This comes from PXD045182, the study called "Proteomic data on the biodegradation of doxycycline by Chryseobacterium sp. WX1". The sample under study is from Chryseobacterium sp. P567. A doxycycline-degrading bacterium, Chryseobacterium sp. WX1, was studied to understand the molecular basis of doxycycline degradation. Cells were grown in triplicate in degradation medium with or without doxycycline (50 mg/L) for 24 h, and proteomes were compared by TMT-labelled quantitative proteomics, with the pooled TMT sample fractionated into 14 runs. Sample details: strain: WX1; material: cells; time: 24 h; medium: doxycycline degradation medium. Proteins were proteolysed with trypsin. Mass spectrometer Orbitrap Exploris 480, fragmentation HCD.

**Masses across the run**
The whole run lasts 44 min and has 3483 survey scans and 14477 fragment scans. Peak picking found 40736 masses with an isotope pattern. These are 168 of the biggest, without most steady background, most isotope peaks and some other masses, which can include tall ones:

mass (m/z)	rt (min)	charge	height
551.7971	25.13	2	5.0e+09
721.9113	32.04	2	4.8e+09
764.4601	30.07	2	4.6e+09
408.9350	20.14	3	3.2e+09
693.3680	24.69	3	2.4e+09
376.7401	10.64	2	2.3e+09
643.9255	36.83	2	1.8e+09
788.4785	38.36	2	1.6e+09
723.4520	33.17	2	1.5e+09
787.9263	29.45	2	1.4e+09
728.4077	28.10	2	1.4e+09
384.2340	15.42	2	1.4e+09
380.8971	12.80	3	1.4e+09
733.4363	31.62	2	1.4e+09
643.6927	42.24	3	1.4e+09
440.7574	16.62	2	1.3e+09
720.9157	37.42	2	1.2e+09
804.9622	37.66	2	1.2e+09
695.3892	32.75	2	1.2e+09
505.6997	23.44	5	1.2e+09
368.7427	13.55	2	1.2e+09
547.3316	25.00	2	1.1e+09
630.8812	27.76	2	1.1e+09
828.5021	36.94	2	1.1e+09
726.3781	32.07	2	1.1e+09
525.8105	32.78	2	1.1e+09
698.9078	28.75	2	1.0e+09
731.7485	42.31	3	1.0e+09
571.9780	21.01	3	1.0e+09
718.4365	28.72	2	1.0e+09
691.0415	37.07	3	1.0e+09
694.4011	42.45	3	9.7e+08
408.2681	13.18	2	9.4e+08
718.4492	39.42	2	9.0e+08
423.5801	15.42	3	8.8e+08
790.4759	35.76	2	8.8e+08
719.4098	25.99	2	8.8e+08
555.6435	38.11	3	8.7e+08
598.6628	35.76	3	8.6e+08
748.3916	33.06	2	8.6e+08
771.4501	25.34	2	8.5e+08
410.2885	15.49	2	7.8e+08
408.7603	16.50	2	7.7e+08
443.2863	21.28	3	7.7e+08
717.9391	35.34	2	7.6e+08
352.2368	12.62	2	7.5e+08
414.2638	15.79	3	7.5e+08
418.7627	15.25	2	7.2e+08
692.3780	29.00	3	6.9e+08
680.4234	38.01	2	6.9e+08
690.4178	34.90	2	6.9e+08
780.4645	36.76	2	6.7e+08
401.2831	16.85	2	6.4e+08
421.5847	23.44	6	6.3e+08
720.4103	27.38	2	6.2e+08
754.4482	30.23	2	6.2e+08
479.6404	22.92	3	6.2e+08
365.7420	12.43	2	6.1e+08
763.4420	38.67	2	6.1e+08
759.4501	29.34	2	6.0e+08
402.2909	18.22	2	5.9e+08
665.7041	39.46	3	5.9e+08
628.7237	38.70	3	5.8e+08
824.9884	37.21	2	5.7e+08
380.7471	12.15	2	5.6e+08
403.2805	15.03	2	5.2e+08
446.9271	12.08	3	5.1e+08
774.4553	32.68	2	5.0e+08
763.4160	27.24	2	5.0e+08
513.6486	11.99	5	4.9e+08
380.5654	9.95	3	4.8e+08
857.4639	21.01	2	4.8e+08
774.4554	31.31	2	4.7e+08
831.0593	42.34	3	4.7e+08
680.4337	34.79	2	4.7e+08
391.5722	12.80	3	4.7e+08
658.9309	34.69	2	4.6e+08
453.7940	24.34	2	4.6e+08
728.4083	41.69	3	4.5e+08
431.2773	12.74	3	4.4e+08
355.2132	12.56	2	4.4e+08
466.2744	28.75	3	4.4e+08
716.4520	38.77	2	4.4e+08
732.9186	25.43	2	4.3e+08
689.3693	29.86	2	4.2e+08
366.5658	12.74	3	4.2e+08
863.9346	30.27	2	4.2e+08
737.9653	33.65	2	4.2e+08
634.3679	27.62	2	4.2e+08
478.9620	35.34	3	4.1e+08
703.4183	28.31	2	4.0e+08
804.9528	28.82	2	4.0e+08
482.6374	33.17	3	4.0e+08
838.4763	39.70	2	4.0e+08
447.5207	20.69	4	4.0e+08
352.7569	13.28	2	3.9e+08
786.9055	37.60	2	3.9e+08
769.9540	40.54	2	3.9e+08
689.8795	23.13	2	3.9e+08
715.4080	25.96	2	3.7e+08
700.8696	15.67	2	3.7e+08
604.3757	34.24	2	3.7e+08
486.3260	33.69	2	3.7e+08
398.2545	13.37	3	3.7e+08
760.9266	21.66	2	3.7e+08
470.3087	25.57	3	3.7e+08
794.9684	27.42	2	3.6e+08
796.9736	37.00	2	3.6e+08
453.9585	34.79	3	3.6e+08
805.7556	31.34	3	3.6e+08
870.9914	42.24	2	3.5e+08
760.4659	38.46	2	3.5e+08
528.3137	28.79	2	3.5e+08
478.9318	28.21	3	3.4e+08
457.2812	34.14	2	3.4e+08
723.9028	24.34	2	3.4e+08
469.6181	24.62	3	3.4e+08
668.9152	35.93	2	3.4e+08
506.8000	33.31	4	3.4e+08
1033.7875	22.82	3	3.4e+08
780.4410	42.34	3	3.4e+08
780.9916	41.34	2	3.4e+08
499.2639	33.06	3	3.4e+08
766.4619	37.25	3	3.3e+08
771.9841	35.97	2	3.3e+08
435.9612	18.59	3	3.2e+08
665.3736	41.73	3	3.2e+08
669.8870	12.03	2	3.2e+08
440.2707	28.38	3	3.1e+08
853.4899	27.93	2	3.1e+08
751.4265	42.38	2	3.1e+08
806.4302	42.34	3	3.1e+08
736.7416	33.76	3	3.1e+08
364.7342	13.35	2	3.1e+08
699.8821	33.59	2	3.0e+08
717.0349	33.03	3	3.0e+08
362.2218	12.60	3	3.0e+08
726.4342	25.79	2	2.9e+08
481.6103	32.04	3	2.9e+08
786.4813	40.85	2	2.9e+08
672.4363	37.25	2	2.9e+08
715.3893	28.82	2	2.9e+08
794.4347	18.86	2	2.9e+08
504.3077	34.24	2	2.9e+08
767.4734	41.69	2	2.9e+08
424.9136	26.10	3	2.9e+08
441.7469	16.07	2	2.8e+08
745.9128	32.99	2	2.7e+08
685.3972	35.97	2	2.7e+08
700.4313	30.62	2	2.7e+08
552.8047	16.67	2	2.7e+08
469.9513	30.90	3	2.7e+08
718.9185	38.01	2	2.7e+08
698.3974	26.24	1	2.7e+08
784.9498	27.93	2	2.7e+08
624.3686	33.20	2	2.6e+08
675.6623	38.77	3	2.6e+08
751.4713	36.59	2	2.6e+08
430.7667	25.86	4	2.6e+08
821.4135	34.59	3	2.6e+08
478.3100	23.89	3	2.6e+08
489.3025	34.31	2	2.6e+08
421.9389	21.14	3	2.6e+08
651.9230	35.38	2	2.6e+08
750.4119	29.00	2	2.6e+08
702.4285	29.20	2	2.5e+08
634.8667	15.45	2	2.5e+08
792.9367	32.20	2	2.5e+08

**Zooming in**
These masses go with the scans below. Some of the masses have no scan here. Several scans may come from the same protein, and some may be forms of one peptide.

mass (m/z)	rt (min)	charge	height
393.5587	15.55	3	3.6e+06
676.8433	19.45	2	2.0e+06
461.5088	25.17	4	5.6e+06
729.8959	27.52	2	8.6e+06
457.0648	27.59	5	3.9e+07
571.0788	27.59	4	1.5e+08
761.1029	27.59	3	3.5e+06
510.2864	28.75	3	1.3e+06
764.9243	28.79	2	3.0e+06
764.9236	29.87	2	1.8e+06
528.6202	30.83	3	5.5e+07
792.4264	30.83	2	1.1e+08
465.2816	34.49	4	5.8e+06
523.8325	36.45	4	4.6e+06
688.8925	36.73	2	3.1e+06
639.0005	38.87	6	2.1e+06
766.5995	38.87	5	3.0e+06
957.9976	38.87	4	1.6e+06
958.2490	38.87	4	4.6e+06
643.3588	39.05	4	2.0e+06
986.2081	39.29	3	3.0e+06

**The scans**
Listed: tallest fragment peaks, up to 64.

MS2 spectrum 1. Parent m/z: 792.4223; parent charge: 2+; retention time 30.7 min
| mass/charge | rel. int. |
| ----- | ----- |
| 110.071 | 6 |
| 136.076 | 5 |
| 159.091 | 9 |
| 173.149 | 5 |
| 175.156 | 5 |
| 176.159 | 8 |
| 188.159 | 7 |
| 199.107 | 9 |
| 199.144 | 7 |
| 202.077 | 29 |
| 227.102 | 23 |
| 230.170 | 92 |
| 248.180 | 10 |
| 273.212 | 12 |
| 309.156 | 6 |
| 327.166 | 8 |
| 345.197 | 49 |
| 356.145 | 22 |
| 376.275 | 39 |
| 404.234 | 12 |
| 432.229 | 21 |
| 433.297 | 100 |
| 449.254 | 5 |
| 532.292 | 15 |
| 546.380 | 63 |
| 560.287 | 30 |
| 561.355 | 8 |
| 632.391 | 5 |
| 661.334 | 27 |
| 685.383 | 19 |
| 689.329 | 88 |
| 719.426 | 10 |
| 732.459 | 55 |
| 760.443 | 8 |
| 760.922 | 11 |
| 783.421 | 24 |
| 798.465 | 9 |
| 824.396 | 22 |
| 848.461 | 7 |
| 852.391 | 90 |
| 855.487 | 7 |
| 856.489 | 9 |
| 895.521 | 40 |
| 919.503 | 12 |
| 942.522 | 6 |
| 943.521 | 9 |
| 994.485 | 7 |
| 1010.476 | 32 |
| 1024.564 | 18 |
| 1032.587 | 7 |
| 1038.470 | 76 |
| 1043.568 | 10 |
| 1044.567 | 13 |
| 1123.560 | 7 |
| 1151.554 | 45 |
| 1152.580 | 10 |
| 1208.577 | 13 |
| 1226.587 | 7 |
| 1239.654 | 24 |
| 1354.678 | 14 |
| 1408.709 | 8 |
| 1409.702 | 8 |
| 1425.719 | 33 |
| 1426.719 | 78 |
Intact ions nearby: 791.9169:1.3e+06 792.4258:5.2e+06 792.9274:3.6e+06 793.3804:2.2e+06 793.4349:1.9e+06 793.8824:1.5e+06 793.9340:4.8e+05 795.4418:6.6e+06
Explained peaks: 376.275 [y1] | 433.297 [y2] | 546.380 [y3] | 732.459 [y4] | 895.521 [y5] | 1024.564 [y6] | 1239.654 [y8] | 345.197 [b1] | 432.229 [b2] | 560.287 [b3] | 689.329 [b4] | 852.391 [b5] | 1038.470 [b6] | 1151.554 [b7] | 1208.577 [b8] | 404.234 [a2] | 532.292 [a3] | 661.334 [a4] | 824.396 [a5] | 1010.476 [a6] | 1123.560 [a7] | 783.421 [parent-H2O²⁺] | 136.076 [immonium Y] | 159.091 [immonium W] | 230.170 [intact tag]
Shortlist:
#1 (tmt)-DSQEYWIGK(tmt) | good

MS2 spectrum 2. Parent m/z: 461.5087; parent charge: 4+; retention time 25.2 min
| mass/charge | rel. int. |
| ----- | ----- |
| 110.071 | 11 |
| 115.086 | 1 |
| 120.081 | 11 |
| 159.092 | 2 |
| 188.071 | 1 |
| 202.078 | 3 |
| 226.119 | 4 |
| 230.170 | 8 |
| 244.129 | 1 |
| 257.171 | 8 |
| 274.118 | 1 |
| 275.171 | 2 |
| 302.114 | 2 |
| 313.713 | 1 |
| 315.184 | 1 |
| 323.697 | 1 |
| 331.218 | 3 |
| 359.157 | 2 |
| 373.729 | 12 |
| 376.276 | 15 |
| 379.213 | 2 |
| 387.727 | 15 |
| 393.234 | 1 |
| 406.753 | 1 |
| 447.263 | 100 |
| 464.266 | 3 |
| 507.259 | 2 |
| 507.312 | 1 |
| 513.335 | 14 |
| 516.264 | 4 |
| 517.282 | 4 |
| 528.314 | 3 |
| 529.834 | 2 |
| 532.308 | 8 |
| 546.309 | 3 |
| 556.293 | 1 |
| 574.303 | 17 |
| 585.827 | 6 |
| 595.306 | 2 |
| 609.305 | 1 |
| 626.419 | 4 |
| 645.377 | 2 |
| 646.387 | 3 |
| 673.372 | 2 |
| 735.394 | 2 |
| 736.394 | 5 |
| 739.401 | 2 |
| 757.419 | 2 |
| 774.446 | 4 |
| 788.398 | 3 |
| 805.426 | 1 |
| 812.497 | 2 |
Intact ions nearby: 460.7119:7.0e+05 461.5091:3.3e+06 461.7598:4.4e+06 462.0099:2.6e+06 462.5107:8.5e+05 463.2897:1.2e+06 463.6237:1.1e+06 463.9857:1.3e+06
Explained peaks: 376.276 [y1] | 513.335 [y2] | 257.171 [y2²⁺] | 626.419 [y3] | 313.713 [y3²⁺] | 812.497 [y4] | 406.753 [y4²⁺] | 464.266 [y5²⁺] | 516.264 [b8²⁺] | 609.305 [b9²⁺] | 507.259 [b8-H2O²⁺] | 110.071 [immonium H] | 159.092 [immonium W] | 230.170 [intact tag]
Shortlist:
#1 TEGGVDK(tmt)DWLHK(tmt) | fair

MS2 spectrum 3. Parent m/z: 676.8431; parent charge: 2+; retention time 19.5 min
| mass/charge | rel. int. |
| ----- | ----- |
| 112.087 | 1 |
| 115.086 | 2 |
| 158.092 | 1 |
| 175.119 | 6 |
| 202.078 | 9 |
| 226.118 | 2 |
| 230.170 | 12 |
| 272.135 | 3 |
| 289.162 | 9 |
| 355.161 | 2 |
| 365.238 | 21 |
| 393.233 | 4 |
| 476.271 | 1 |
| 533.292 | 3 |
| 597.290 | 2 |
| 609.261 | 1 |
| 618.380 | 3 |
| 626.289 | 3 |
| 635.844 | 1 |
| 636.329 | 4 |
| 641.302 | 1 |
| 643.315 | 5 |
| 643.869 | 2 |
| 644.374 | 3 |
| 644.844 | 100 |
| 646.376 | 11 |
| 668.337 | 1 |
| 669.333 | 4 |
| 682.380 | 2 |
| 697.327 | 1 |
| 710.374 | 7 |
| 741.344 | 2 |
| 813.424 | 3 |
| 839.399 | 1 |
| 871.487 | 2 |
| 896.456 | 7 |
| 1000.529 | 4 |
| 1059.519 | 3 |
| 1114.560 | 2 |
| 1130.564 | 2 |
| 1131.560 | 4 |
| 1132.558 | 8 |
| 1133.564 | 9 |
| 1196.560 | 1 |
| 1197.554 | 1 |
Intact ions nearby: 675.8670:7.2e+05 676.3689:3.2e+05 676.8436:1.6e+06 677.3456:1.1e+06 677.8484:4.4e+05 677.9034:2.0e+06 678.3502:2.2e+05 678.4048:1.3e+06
Explained peaks: 175.119 [y1] | 289.162 [y2] | 643.315 [y5] | 813.424 [y7] | 393.233 [b1] | 597.290 [b3] | 710.374 [b4] | 158.092 [y1-NH3] | 272.135 [y2-NH3] | 626.289 [y5-NH3] | 896.456 [y8-CH4SO] | 476.271 [b2-CH4SO] | 533.292 [b3-CH4SO] | 646.376 [b4-CH4SO] | 871.487 [b6-CH4SO] | 1000.529 [b7-CH4SO] | 365.238 [a1] | 682.380 [a4] | 644.844 [parent-CH4SO²⁺] | 668.337 [parent-NH3²⁺] | 355.161 [int. PQE] | 112.087 [immonium R-NH3] | 230.170 [intact tag]
Shortlist:
#1 (tmt)-YM(ox)GLPQENR | firm

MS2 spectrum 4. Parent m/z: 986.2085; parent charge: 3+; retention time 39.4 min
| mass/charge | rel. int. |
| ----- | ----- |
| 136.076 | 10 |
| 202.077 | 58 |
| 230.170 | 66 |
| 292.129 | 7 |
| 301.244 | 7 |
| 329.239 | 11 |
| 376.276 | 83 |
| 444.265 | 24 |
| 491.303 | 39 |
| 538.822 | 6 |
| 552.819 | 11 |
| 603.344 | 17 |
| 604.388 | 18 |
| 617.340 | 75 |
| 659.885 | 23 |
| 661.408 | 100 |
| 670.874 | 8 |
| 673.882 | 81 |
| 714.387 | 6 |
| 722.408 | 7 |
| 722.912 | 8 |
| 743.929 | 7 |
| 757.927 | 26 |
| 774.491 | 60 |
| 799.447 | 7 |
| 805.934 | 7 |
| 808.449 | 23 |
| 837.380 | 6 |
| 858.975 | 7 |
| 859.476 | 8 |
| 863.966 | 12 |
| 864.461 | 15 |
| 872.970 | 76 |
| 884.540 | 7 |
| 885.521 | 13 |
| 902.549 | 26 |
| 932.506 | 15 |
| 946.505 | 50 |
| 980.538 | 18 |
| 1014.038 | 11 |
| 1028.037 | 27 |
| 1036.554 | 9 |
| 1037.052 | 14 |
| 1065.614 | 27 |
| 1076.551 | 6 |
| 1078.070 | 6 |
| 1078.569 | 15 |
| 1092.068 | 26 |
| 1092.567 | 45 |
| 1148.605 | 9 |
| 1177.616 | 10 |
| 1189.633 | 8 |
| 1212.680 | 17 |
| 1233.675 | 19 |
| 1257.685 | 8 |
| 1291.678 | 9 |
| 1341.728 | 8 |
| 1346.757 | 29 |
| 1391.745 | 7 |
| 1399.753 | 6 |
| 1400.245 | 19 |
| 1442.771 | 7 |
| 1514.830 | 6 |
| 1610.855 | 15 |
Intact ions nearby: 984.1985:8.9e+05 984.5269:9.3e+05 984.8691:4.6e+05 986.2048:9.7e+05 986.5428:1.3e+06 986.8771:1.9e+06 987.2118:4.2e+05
Explained peaks: 376.276 [y1] | 491.303 [y2] | 604.388 [y3] | 661.408 [y4] | 774.491 [y5] | 902.549 [y6] | 1065.614 [y7] | 1212.680 [y8] | 1341.728 [y9] | 1442.771 [y10] | 1610.855 [y12] | 805.934 [y12²⁺] | 329.239 [b1] | 444.265 [b2] | 552.819 [b6²⁺] | 1233.675 [b7] | 617.340 [b7²⁺] | 1346.757 [b8] | 673.882 [b8²⁺] | 722.408 [b9²⁺] | 757.927 [b10²⁺] | 808.449 [b11²⁺] | 872.970 [b12²⁺] | 946.505 [b13²⁺] | 1028.037 [b14²⁺] | 1092.068 [b15²⁺] | 1148.605 [b16²⁺] | 884.540 [y6-H2O] | 885.521 [y6-NH3] | 799.447 [b11-H2O²⁺] | 863.966 [b12-H2O²⁺] | 864.461 [b12-NH3²⁺] | 301.244 [a1] | 980.538 [parent-NH3³⁺] | 292.129 [int. YQ] | 136.076 [immonium Y] | 230.170 [intact tag] | 722.912 [b9²⁺ iso1] | 1092.567 [b15²⁺ iso1]
Shortlist:
#1 (tmt)-VDSSK(tmt)EELPATEFYQLGIDK(tmt) | firm

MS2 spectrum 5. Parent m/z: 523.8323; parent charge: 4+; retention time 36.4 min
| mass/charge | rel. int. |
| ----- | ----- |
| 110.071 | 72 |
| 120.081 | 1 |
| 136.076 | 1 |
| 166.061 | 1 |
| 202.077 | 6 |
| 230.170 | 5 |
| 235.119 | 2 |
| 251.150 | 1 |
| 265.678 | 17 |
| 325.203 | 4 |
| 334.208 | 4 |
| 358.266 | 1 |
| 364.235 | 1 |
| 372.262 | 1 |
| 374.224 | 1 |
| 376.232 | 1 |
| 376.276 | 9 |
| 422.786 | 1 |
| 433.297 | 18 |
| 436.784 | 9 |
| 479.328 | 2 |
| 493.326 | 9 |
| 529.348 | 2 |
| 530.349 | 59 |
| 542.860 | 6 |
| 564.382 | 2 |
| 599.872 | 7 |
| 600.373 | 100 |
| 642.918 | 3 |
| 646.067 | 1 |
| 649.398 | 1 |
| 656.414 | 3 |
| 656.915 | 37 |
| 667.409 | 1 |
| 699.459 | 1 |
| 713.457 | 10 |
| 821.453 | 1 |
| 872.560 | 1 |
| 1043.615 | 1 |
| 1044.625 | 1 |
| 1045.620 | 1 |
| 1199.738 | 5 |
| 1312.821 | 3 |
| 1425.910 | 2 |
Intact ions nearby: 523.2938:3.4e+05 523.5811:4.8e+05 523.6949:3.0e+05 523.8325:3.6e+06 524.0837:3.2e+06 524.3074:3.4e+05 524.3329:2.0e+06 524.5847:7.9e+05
Explained peaks: 376.276 [y1] | 433.297 [y2] | 530.349 [y3] | 265.678 [y3²⁺] | 667.409 [y4] | 334.208 [y4²⁺] | 372.262 [b3²⁺] | 872.560 [b4] | 436.784 [b4²⁺] | 493.326 [b5²⁺] | 542.860 [b6²⁺] | 1199.738 [b7] | 600.373 [b7²⁺] | 1312.821 [b8] | 656.915 [b8²⁺] | 1425.910 [b9] | 713.457 [b9²⁺] | 358.266 [y1-H2O] | 649.398 [y4-H2O] | 235.119 [int. HP] | 251.150 [int. LH] | 364.235 [int. LLH] | 110.071 [immonium H] | 230.170 [intact tag]
Shortlist:
#1 (tmt)-K(tmt)GVEIVDLLHPGK(tmt) | firm

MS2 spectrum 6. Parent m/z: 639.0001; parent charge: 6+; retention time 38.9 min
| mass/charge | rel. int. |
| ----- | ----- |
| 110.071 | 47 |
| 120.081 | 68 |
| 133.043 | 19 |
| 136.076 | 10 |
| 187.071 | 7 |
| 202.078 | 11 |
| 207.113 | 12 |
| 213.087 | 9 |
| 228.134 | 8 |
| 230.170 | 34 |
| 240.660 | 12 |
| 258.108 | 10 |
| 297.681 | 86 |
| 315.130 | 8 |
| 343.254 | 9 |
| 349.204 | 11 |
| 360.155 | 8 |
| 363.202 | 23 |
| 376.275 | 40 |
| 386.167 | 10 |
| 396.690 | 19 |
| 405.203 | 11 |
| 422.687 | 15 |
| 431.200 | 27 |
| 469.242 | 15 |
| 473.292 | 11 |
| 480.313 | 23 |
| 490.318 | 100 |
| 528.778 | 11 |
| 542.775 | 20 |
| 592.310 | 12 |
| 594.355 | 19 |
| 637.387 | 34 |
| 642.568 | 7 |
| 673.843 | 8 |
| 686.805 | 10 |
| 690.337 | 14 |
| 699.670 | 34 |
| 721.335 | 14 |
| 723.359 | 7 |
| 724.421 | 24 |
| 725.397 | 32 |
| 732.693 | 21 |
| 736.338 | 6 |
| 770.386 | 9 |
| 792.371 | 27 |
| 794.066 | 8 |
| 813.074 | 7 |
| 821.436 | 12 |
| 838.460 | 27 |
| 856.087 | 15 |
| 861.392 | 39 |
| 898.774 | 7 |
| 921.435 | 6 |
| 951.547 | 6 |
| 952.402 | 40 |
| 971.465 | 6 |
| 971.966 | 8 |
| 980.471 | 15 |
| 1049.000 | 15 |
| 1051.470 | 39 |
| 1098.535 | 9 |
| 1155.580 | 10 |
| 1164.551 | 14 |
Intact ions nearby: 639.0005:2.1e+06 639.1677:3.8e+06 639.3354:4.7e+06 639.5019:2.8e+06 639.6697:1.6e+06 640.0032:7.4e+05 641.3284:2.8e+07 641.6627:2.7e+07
Explained peaks: 376.275 [y1] | 490.318 [y2] | 637.387 [y3] | 724.421 [y4] | 838.460 [y5] | 951.547 [y6] | 343.254 [b1] | 480.313 [b2] | 240.660 [b2²⁺] | 594.355 [b3] | 297.681 [b3²⁺] | 725.397 [b4] | 363.202 [b4²⁺] | 469.242 [b6²⁺] | 542.775 [b7²⁺] | 592.310 [b8²⁺] | 673.843 [b9²⁺] | 980.471 [b14²⁺] | 1049.000 [b15²⁺] | 699.670 [b15³⁺] | 1098.535 [b16²⁺] | 732.693 [b16³⁺] | 770.386 [b17³⁺] | 794.066 [b18³⁺] | 813.074 [b19³⁺] | 856.087 [b20³⁺] | 898.774 [b21³⁺] | 473.292 [y2-NH3] | 821.436 [y5-NH3] | 971.465 [b14-H2O²⁺] | 971.966 [b14-NH3²⁺] | 187.071 [int. GE] | 213.087 [int. PD] | 228.134 [int. IN] | 258.108 [int. EQ] | 315.130 [int. GEQ] | 360.155 [int. PDF] | 386.167 [int. AGEQ] | 110.071 [immonium H] | 120.081 [immonium F] | 136.076 [immonium Y] | 230.170 [intact tag]
Shortlist:
#1 (tmt)-IHNMPDFVYFNHSQHVIAGEQAIINSFNK(tmt) | firm

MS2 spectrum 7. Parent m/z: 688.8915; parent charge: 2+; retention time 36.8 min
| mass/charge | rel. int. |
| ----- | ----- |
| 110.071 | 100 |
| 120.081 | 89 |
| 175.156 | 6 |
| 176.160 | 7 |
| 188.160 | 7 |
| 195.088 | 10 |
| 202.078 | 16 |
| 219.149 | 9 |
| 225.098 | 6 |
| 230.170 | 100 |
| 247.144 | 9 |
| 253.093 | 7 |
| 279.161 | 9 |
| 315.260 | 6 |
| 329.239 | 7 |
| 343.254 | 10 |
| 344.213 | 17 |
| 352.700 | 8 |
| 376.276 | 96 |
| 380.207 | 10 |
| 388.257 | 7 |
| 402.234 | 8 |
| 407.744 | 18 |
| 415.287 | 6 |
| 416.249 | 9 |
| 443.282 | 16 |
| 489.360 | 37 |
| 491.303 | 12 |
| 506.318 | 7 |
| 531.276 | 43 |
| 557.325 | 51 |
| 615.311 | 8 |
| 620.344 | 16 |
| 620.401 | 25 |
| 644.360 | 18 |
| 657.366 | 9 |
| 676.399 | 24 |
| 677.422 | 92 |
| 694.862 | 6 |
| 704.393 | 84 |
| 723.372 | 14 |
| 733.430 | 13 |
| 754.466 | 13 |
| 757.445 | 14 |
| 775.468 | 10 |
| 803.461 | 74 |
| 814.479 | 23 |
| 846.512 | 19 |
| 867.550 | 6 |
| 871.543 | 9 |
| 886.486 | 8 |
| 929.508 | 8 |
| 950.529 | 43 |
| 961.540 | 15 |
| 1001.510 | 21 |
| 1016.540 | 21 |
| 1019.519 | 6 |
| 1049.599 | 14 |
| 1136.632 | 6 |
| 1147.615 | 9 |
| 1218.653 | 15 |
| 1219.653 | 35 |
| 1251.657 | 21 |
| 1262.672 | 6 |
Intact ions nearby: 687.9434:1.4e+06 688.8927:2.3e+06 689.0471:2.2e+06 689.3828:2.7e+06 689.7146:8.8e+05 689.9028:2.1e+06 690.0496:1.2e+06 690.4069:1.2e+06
Explained peaks: 376.276 [y1] | 491.303 [y2] | 620.344 [y3] | 733.430 [y4] | 846.512 [y5] | 961.540 [y6] | 416.249 [b1] | 531.276 [b2] | 644.360 [b3] | 757.445 [b4] | 886.486 [b5] | 1001.510 [b6] | 388.257 [a1] | 230.170 [intact tag]
Shortlist:
#1 (tmt)-WDLIEDK(tmt) | firm
Further peaks fit a co-eluting peptide: (tmt)-NVNFVFVSDHGMIK(tmt) (3+), giving 443.282 [b2] | 489.360 [y2] | 557.325 [b3] | 620.401 [y3] | 677.422 [y4] | 704.393 [b4] | 803.461 [b5] | 814.479 [y5] | 929.508 [y6] | 950.529 [b6] | 1016.540 [y7] | 1049.599 [b7] | 1136.632 [b8] | 1251.657 [b9] | 1262.672 [y9]

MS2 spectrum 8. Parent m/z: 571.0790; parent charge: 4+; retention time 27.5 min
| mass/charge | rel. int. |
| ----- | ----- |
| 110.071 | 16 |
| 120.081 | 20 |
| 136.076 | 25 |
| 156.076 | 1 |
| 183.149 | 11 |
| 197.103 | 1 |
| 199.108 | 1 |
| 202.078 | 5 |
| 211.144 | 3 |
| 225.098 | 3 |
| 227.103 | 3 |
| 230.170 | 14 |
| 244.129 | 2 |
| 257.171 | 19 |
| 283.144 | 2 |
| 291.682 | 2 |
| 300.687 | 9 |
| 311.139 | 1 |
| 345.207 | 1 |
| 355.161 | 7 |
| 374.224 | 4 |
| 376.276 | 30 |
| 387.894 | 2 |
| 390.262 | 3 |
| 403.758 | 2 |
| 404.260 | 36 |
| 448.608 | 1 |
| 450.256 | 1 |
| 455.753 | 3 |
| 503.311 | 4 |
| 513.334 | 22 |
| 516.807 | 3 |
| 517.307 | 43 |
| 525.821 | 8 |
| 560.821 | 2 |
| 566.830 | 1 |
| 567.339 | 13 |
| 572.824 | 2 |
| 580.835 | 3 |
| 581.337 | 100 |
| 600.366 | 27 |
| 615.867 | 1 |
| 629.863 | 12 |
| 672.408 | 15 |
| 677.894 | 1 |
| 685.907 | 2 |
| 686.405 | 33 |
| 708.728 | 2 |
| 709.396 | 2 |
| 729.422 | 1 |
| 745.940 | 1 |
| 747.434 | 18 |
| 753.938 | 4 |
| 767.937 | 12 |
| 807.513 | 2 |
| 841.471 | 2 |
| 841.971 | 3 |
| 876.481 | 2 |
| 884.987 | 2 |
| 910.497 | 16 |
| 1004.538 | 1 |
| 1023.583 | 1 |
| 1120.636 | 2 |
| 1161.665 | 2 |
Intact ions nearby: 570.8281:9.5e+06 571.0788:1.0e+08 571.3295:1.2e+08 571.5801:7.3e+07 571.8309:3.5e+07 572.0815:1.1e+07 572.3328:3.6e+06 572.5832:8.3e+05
Explained peaks: 376.276 [y1] | 513.334 [y2] | 257.171 [y2²⁺] | 600.366 [y3] | 300.687 [y3²⁺] | 747.434 [y4] | 374.224 [y4²⁺] | 910.497 [y5] | 455.753 [y5²⁺] | 1023.583 [y6] | 1120.636 [y7] | 560.821 [y7²⁺] | 450.256 [b2] | 807.513 [b3] | 404.260 [b3²⁺] | 517.307 [b5²⁺] | 1161.665 [b6] | 581.337 [b6²⁺] | 629.863 [b7²⁺] | 686.405 [b8²⁺] | 767.937 [b9²⁺] | 841.471 [b10²⁺] | 884.987 [b11²⁺] | 291.682 [y3-H2O²⁺] | 729.422 [y4-H2O] | 572.824 [b6-NH3²⁺] | 677.894 [b8-NH3²⁺] | 876.481 [b11-NH3²⁺] | 183.149 [int. PI-CO] | 197.103 [int. SH-CO] | 199.108 [int. PE-CO] | 211.144 [int. PI] | 225.098 [int. SH] | 227.103 [int. PE] | 283.144 [int. YF-CO] | 311.139 [int. YF] | 355.161 [int. PEQ] | 110.071 [immonium H] | 120.081 [immonium F] | 136.076 [immonium Y] | 230.170 [intact tag] | 841.971 [b10²⁺ iso1]
Shortlist:
#1 (tmt)-GYK(tmt)PEQPIYFSHK(tmt) | firm

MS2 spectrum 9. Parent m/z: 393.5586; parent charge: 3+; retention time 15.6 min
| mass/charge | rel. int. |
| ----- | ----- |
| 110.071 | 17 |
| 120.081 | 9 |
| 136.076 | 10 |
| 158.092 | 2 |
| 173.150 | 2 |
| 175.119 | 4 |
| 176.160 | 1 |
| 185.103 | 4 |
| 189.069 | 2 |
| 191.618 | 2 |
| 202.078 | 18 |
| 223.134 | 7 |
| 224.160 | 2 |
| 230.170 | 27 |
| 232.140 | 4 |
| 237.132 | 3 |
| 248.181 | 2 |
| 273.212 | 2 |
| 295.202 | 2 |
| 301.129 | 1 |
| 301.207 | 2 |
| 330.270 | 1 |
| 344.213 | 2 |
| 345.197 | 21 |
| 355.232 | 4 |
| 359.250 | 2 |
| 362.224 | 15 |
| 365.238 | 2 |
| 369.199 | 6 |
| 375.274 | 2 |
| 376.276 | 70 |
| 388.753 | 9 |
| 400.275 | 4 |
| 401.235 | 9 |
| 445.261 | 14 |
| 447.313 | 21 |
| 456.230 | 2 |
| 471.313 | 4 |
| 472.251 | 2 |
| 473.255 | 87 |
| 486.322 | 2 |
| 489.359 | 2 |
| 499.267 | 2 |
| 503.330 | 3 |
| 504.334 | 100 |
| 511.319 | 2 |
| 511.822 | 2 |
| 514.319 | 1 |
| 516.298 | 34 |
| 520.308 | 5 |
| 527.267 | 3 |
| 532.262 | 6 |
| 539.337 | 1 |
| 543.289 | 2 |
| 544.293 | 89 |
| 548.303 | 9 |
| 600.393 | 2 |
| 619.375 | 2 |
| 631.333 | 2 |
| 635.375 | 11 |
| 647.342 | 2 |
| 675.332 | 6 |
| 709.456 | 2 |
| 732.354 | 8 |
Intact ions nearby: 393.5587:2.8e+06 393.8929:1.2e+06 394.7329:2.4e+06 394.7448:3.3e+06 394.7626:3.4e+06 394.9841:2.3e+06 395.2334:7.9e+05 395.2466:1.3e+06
Explained peaks: 376.276 [y1] | 447.313 [y2] | 224.160 [y2²⁺] | 504.334 [y3] | 635.375 [y4] | 345.197 [b1] | 473.255 [b2] | 544.293 [b3] | 675.332 [b4] | 732.354 [b5] | 359.250 [y1-NH3] | 486.322 [y3-H2O] | 456.230 [b2-NH3] | 527.267 [b3-NH3] | 445.261 [a2] | 516.298 [a3] | 647.342 [a4] | 189.069 [int. MG] | 230.170 [intact tag]
Shortlist:
#1 (tmt)-DQAMGAK(tmt) | firm

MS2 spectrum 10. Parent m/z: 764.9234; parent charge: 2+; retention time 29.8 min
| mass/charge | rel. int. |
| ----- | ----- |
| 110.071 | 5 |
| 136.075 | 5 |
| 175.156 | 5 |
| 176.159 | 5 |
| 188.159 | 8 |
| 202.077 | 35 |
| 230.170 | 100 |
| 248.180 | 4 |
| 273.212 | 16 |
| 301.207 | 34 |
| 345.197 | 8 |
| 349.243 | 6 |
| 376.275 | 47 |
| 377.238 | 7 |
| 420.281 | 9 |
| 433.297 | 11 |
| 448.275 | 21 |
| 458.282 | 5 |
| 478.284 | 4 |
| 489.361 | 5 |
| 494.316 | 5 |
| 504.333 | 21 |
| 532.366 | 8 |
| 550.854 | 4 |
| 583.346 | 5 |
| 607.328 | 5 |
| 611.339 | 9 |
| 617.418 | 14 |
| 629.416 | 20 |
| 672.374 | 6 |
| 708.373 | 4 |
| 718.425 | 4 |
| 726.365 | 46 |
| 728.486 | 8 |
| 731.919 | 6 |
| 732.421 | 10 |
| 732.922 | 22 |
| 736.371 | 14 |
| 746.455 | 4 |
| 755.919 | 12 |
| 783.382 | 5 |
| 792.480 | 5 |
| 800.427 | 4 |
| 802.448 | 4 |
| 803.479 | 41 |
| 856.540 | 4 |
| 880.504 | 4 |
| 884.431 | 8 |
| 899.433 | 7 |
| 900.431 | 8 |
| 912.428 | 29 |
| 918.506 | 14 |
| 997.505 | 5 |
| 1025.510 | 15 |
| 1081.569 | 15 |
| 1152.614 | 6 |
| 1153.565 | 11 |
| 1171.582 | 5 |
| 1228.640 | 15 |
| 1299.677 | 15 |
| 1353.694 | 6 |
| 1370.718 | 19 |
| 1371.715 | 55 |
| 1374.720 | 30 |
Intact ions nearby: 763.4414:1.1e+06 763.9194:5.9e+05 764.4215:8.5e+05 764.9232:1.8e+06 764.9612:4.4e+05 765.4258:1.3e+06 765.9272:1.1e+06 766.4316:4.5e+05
Explained peaks: 376.275 [y1] | 504.333 [y2] | 617.418 [y3] | 746.455 [y4] | 803.479 [y5] | 918.506 [y6] | 1081.569 [y7] | 1228.640 [y8] | 301.207 [b1] | 448.275 [b2] | 611.339 [b3] | 726.365 [b4] | 783.382 [b5] | 912.428 [b6] | 1025.510 [b7] | 1153.565 [b8] | 273.212 [a1] | 420.281 [a2] | 583.346 [a3] | 884.431 [a6] | 755.919 [parent-H2O²⁺] | 136.075 [immonium Y] | 230.170 [intact tag]
Shortlist:
#1 (tmt)-AFYDGEIQK(tmt) | firm
Further peaks fit a co-eluting peptide: (tmt)-DIVDGAPAAIK(tmt) (2+), giving 458.282 [b2] | 489.361 [y2] | 672.374 [b4] | 728.486 [y5] | 800.427 [b6] | 856.540 [y7]

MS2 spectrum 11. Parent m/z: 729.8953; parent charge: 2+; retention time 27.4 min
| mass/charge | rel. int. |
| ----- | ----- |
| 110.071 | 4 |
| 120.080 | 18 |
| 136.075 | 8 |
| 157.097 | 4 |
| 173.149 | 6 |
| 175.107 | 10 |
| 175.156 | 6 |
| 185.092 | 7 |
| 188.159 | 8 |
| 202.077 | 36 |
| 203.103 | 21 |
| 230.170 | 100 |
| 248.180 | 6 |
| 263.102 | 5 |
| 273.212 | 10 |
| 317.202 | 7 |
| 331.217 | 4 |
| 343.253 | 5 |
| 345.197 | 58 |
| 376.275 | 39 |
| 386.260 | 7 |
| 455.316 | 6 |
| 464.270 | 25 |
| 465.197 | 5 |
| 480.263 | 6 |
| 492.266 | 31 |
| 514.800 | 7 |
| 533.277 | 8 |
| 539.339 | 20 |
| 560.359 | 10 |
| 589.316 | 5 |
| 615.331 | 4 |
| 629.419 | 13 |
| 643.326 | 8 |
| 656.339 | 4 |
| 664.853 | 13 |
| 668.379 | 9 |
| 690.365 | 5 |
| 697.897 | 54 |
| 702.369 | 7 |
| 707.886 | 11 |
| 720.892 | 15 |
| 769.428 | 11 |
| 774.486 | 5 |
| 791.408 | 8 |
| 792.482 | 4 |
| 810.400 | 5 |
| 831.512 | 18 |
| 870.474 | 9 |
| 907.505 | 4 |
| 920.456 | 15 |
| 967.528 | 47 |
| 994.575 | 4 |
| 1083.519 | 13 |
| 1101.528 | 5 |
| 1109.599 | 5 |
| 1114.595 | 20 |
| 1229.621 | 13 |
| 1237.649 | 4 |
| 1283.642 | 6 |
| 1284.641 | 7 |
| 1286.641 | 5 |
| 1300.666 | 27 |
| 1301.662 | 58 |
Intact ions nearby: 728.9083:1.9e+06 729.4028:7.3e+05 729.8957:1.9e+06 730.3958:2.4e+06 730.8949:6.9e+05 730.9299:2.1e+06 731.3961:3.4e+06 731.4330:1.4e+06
Explained peaks: 376.275 [y1] | 539.339 [y2] | 668.379 [y3] | 769.428 [y4] | 870.474 [y5] | 967.528 [y6] | 1114.595 [y7] | 345.197 [b1] | 492.266 [b2] | 589.316 [b3] | 690.365 [b4] | 791.408 [b5] | 920.456 [b6] | 1083.519 [b7] | 317.202 [a1] | 464.270 [a2] | 720.892 [parent-H2O²⁺] | 120.080 [immonium F] | 136.075 [immonium Y] | 230.170 [intact tag]
Shortlist:
#1 (tmt)-DFPTTEYK(tmt) | firm

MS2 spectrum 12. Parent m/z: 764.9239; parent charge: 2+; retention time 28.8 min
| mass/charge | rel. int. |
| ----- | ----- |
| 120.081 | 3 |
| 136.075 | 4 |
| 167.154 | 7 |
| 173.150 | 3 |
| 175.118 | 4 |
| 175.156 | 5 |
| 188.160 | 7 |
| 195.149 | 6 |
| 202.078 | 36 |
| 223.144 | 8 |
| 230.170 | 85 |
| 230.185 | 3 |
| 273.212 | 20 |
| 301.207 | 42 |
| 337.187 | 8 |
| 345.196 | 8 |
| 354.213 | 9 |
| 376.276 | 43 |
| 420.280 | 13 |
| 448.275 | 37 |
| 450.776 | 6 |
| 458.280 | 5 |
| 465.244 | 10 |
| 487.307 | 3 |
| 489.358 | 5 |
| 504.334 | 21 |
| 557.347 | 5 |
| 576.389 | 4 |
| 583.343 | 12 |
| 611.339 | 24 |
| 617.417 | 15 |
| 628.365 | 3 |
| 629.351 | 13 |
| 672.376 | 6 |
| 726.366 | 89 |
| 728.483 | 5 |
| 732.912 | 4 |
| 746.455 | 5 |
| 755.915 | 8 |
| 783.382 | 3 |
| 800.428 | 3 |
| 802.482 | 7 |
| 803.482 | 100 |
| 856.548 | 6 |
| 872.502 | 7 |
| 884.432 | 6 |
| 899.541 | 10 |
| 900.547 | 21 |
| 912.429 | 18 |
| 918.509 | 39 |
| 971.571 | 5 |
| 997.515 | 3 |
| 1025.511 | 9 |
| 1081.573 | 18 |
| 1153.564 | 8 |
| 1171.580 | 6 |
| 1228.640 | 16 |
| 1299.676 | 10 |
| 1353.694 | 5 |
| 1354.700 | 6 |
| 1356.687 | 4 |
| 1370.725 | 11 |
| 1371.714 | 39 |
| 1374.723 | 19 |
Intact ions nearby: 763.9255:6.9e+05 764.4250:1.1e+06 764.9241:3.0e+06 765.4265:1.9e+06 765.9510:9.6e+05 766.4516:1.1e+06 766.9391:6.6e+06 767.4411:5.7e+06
Same precursor as scan 10. Shared peaks include that scan's y1, y2, y3, y4, y5, y6, y7 and y8.
Explained peaks: 376.276 [y1] | 504.334 [y2] | 617.417 [y3] | 746.455 [y4] | 803.482 [y5] | 918.509 [y6] | 1081.573 [y7] | 1228.640 [y8] | 301.207 [b1] | 448.275 [b2] | 611.339 [b3] | 726.366 [b4] | 783.382 [b5] | 912.429 [b6] | 1025.511 [b7] | 1153.564 [b8] | 487.307 [y2-NH3] | 273.212 [a1] | 420.280 [a2] | 583.343 [a3] | 884.432 [a6] | 997.515 [a7] | 755.915 [parent-H2O²⁺] | 120.081 [immonium F] | 136.075 [immonium Y] | 230.170 [intact tag]
Shortlist:
#1 (tmt)-AFYDGEIQK(tmt) | firm
Further peaks fit a co-eluting peptide: (tmt)-DIVDGAPAAIK(tmt) (2+), giving 458.280 [b2] | 489.358 [y2] | 557.347 [b3] | 672.376 [b4] | 728.483 [y5] | 856.548 [y7] | 971.571 [y8]

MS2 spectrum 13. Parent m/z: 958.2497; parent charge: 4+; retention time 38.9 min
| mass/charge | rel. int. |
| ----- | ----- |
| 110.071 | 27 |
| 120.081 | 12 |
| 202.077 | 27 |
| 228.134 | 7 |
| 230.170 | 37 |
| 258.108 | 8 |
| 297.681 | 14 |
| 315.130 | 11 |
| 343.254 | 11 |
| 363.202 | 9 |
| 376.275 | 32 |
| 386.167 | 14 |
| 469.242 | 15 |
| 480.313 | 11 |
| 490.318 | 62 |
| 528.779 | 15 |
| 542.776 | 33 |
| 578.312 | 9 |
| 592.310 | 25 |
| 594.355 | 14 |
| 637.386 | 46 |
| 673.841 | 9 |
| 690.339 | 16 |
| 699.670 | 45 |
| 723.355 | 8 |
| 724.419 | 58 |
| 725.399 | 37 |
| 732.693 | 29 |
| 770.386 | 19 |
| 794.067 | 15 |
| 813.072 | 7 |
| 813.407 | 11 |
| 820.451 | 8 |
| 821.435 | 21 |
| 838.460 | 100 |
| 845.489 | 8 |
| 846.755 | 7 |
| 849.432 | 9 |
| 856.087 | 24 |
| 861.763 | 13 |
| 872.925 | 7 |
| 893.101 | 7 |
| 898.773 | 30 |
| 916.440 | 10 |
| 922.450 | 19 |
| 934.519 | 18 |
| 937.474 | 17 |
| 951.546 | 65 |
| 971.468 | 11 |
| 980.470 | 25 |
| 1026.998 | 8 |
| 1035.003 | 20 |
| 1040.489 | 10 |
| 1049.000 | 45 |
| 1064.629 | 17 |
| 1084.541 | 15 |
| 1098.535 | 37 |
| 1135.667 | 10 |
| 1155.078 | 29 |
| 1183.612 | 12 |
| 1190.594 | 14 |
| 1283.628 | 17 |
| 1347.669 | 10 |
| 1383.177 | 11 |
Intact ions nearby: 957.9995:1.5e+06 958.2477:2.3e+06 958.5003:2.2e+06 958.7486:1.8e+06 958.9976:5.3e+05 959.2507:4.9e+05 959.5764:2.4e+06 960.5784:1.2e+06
Explained peaks: 376.275 [y1] | 490.318 [y2] | 637.386 [y3] | 724.419 [y4] | 838.460 [y5] | 951.546 [y6] | 1064.629 [y7] | 1135.667 [y8] | 343.254 [b1] | 480.313 [b2] | 594.355 [b3] | 297.681 [b3²⁺] | 725.399 [b4] | 363.202 [b4²⁺] | 937.474 [b6] | 469.242 [b6²⁺] | 1084.541 [b7] | 542.776 [b7²⁺] | 1183.612 [b8] | 592.310 [b8²⁺] | 673.841 [b9²⁺] | 872.925 [b12²⁺] | 916.440 [b13²⁺] | 980.470 [b14²⁺] | 1049.000 [b15²⁺] | 699.670 [b15³⁺] | 1098.535 [b16²⁺] | 732.693 [b16³⁺] | 1155.078 [b17²⁺] | 770.386 [b17³⁺] | 1190.594 [b18²⁺] | 794.067 [b18³⁺] | 813.072 [b19³⁺] | 1283.628 [b20²⁺] | 856.087 [b20³⁺] | 1347.669 [b21²⁺] | 898.773 [b21³⁺] | 1383.177 [b22²⁺] | 922.450 [b22³⁺] | 820.451 [y5-H2O] | 821.435 [y5-NH3] | 934.519 [y6-NH3] | 971.468 [b14-H2O²⁺] | 1040.489 [b15-NH3²⁺] | 228.134 [int. IN] | 258.108 [int. EQ] | 315.130 [int. GEQ] | 386.167 [int. AGEQ] | 110.071 [immonium H] | 120.081 [immonium F] | 230.170 [intact tag] | 813.407 [b19³⁺ iso1]
Shortlist:
#1 (tmt)-IHNMPDFVYFNHSQHVIAGEQAIINSFNK(tmt) isolated at M+1 | firm

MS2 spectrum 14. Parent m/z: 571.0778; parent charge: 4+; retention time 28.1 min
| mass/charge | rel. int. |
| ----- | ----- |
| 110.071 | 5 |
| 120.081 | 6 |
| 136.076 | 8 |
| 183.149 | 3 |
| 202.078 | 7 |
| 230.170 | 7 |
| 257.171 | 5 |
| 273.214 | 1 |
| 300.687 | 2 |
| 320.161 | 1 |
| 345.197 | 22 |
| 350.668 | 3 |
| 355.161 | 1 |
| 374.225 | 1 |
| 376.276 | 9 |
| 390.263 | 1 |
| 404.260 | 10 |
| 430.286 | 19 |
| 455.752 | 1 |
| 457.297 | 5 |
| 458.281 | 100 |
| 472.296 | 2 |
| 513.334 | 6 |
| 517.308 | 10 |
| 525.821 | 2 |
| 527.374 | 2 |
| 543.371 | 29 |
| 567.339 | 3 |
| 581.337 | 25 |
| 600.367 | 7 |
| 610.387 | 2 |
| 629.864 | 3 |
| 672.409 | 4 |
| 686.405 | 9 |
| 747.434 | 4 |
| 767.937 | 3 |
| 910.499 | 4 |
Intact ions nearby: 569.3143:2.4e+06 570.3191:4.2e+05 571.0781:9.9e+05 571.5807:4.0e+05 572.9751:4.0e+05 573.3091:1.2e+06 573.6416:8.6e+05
The same precursor as scan 8. Shared peaks include that scan's y2, y2²⁺, y3, y3²⁺, y4, y4²⁺, y5 and y5²⁺.
Explained peaks: 376.276 [y1] | 513.334 [y2] | 257.171 [y2²⁺] | 600.367 [y3] | 300.687 [y3²⁺] | 747.434 [y4] | 374.225 [y4²⁺] | 910.499 [y5] | 455.752 [y5²⁺] | 404.260 [b3²⁺] | 517.308 [b5²⁺] | 581.337 [b6²⁺] | 629.864 [b7²⁺] | 686.405 [b8²⁺] | 767.937 [b9²⁺] | 355.161 [int. PEQ] | 110.071 [immonium H] | 120.081 [immonium F] | 136.076 [immonium Y] | 230.170 [intact tag]
Shortlist:
#1 (tmt)-GYK(tmt)PEQPIYFSHK(tmt) | firm

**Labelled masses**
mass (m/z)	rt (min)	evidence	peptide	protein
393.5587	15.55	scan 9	(tmt)-DQAMGAK(tmt)	S9 family peptidase (A0A411DLB3)
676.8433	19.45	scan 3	(tmt)-YM(ox)GLPQENR	S9 family peptidase (A0A411DLB3)
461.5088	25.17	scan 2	TEGGVDK(tmt)DWLHK(tmt) (uncertain)	C-type cytochrome (A0A411DRN9), if the peptide is right
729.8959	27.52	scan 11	(tmt)-DFPTTEYK(tmt)	der
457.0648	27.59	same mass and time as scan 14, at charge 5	(tmt)-GYK(tmt)PEQPIYFSHK(tmt)	C-type cytochrome (A0A411DRN9)
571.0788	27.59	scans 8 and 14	(tmt)-GYK(tmt)PEQPIYFSHK(tmt)	C-type cytochrome (A0A411DRN9)
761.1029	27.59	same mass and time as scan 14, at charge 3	(tmt)-GYK(tmt)PEQPIYFSHK(tmt)	C-type cytochrome (A0A411DRN9)
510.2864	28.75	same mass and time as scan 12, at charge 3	(tmt)-AFYDGEIQK(tmt)	C-type cytochrome (A0A411DRN9)
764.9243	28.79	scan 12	(tmt)-AFYDGEIQK(tmt)	C-type cytochrome (A0A411DRN9)
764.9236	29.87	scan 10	(tmt)-AFYDGEIQK(tmt)	C-type cytochrome (A0A411DRN9)
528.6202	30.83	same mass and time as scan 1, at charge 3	(tmt)-DSQEYWIGK(tmt)	leuS
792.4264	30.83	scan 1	(tmt)-DSQEYWIGK(tmt)	leuS
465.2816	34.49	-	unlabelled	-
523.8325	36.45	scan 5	(tmt)-K(tmt)GVEIVDLLHPGK(tmt)	S9 family peptidase (A0A411DLB3)
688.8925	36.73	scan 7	(tmt)-WDLIEDK(tmt)	der
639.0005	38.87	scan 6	(tmt)-IHNMPDFVYFNHSQHVIAGEQAIINSFNK(tmt)	C-type cytochrome (A0A411DRN9)
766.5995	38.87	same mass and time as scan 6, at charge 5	(tmt)-IHNMPDFVYFNHSQHVIAGEQAIINSFNK(tmt)	C-type cytochrome (A0A411DRN9)
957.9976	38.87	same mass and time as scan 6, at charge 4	(tmt)-IHNMPDFVYFNHSQHVIAGEQAIINSFNK(tmt)	C-type cytochrome (A0A411DRN9)
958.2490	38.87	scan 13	(tmt)-IHNMPDFVYFNHSQHVIAGEQAIINSFNK(tmt) isolated at M+1	C-type cytochrome (A0A411DRN9)
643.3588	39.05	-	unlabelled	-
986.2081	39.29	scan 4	(tmt)-VDSSK(tmt)EELPATEFYQLGIDK(tmt)	der

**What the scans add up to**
- Scans 3, 5 and 9: 3 peptides of S9 family peptidase (EU348_07810, A0A411DLB3, Chryseobacterium indologenes). These scans cover residues 40-52, 561-567 and 627-635 of its 723 residues.
- Scans 4, 7 and 11: 3 peptides of GTPase Der (der, A0A411DK24, Chryseobacterium indologenes). These scans cover residues 121-140, 162-169 and 296-302 of its 436 residues.
- Scans 6, 8, 10, 12, 13 and 14: 3 peptides of C-type cytochrome (EU348_18220, A0A411DRN9, Chryseobacterium indologenes). These scans cover residues 236-248, 302-310 and 336-364 of its 452 residues. Scan 2 may belong here too.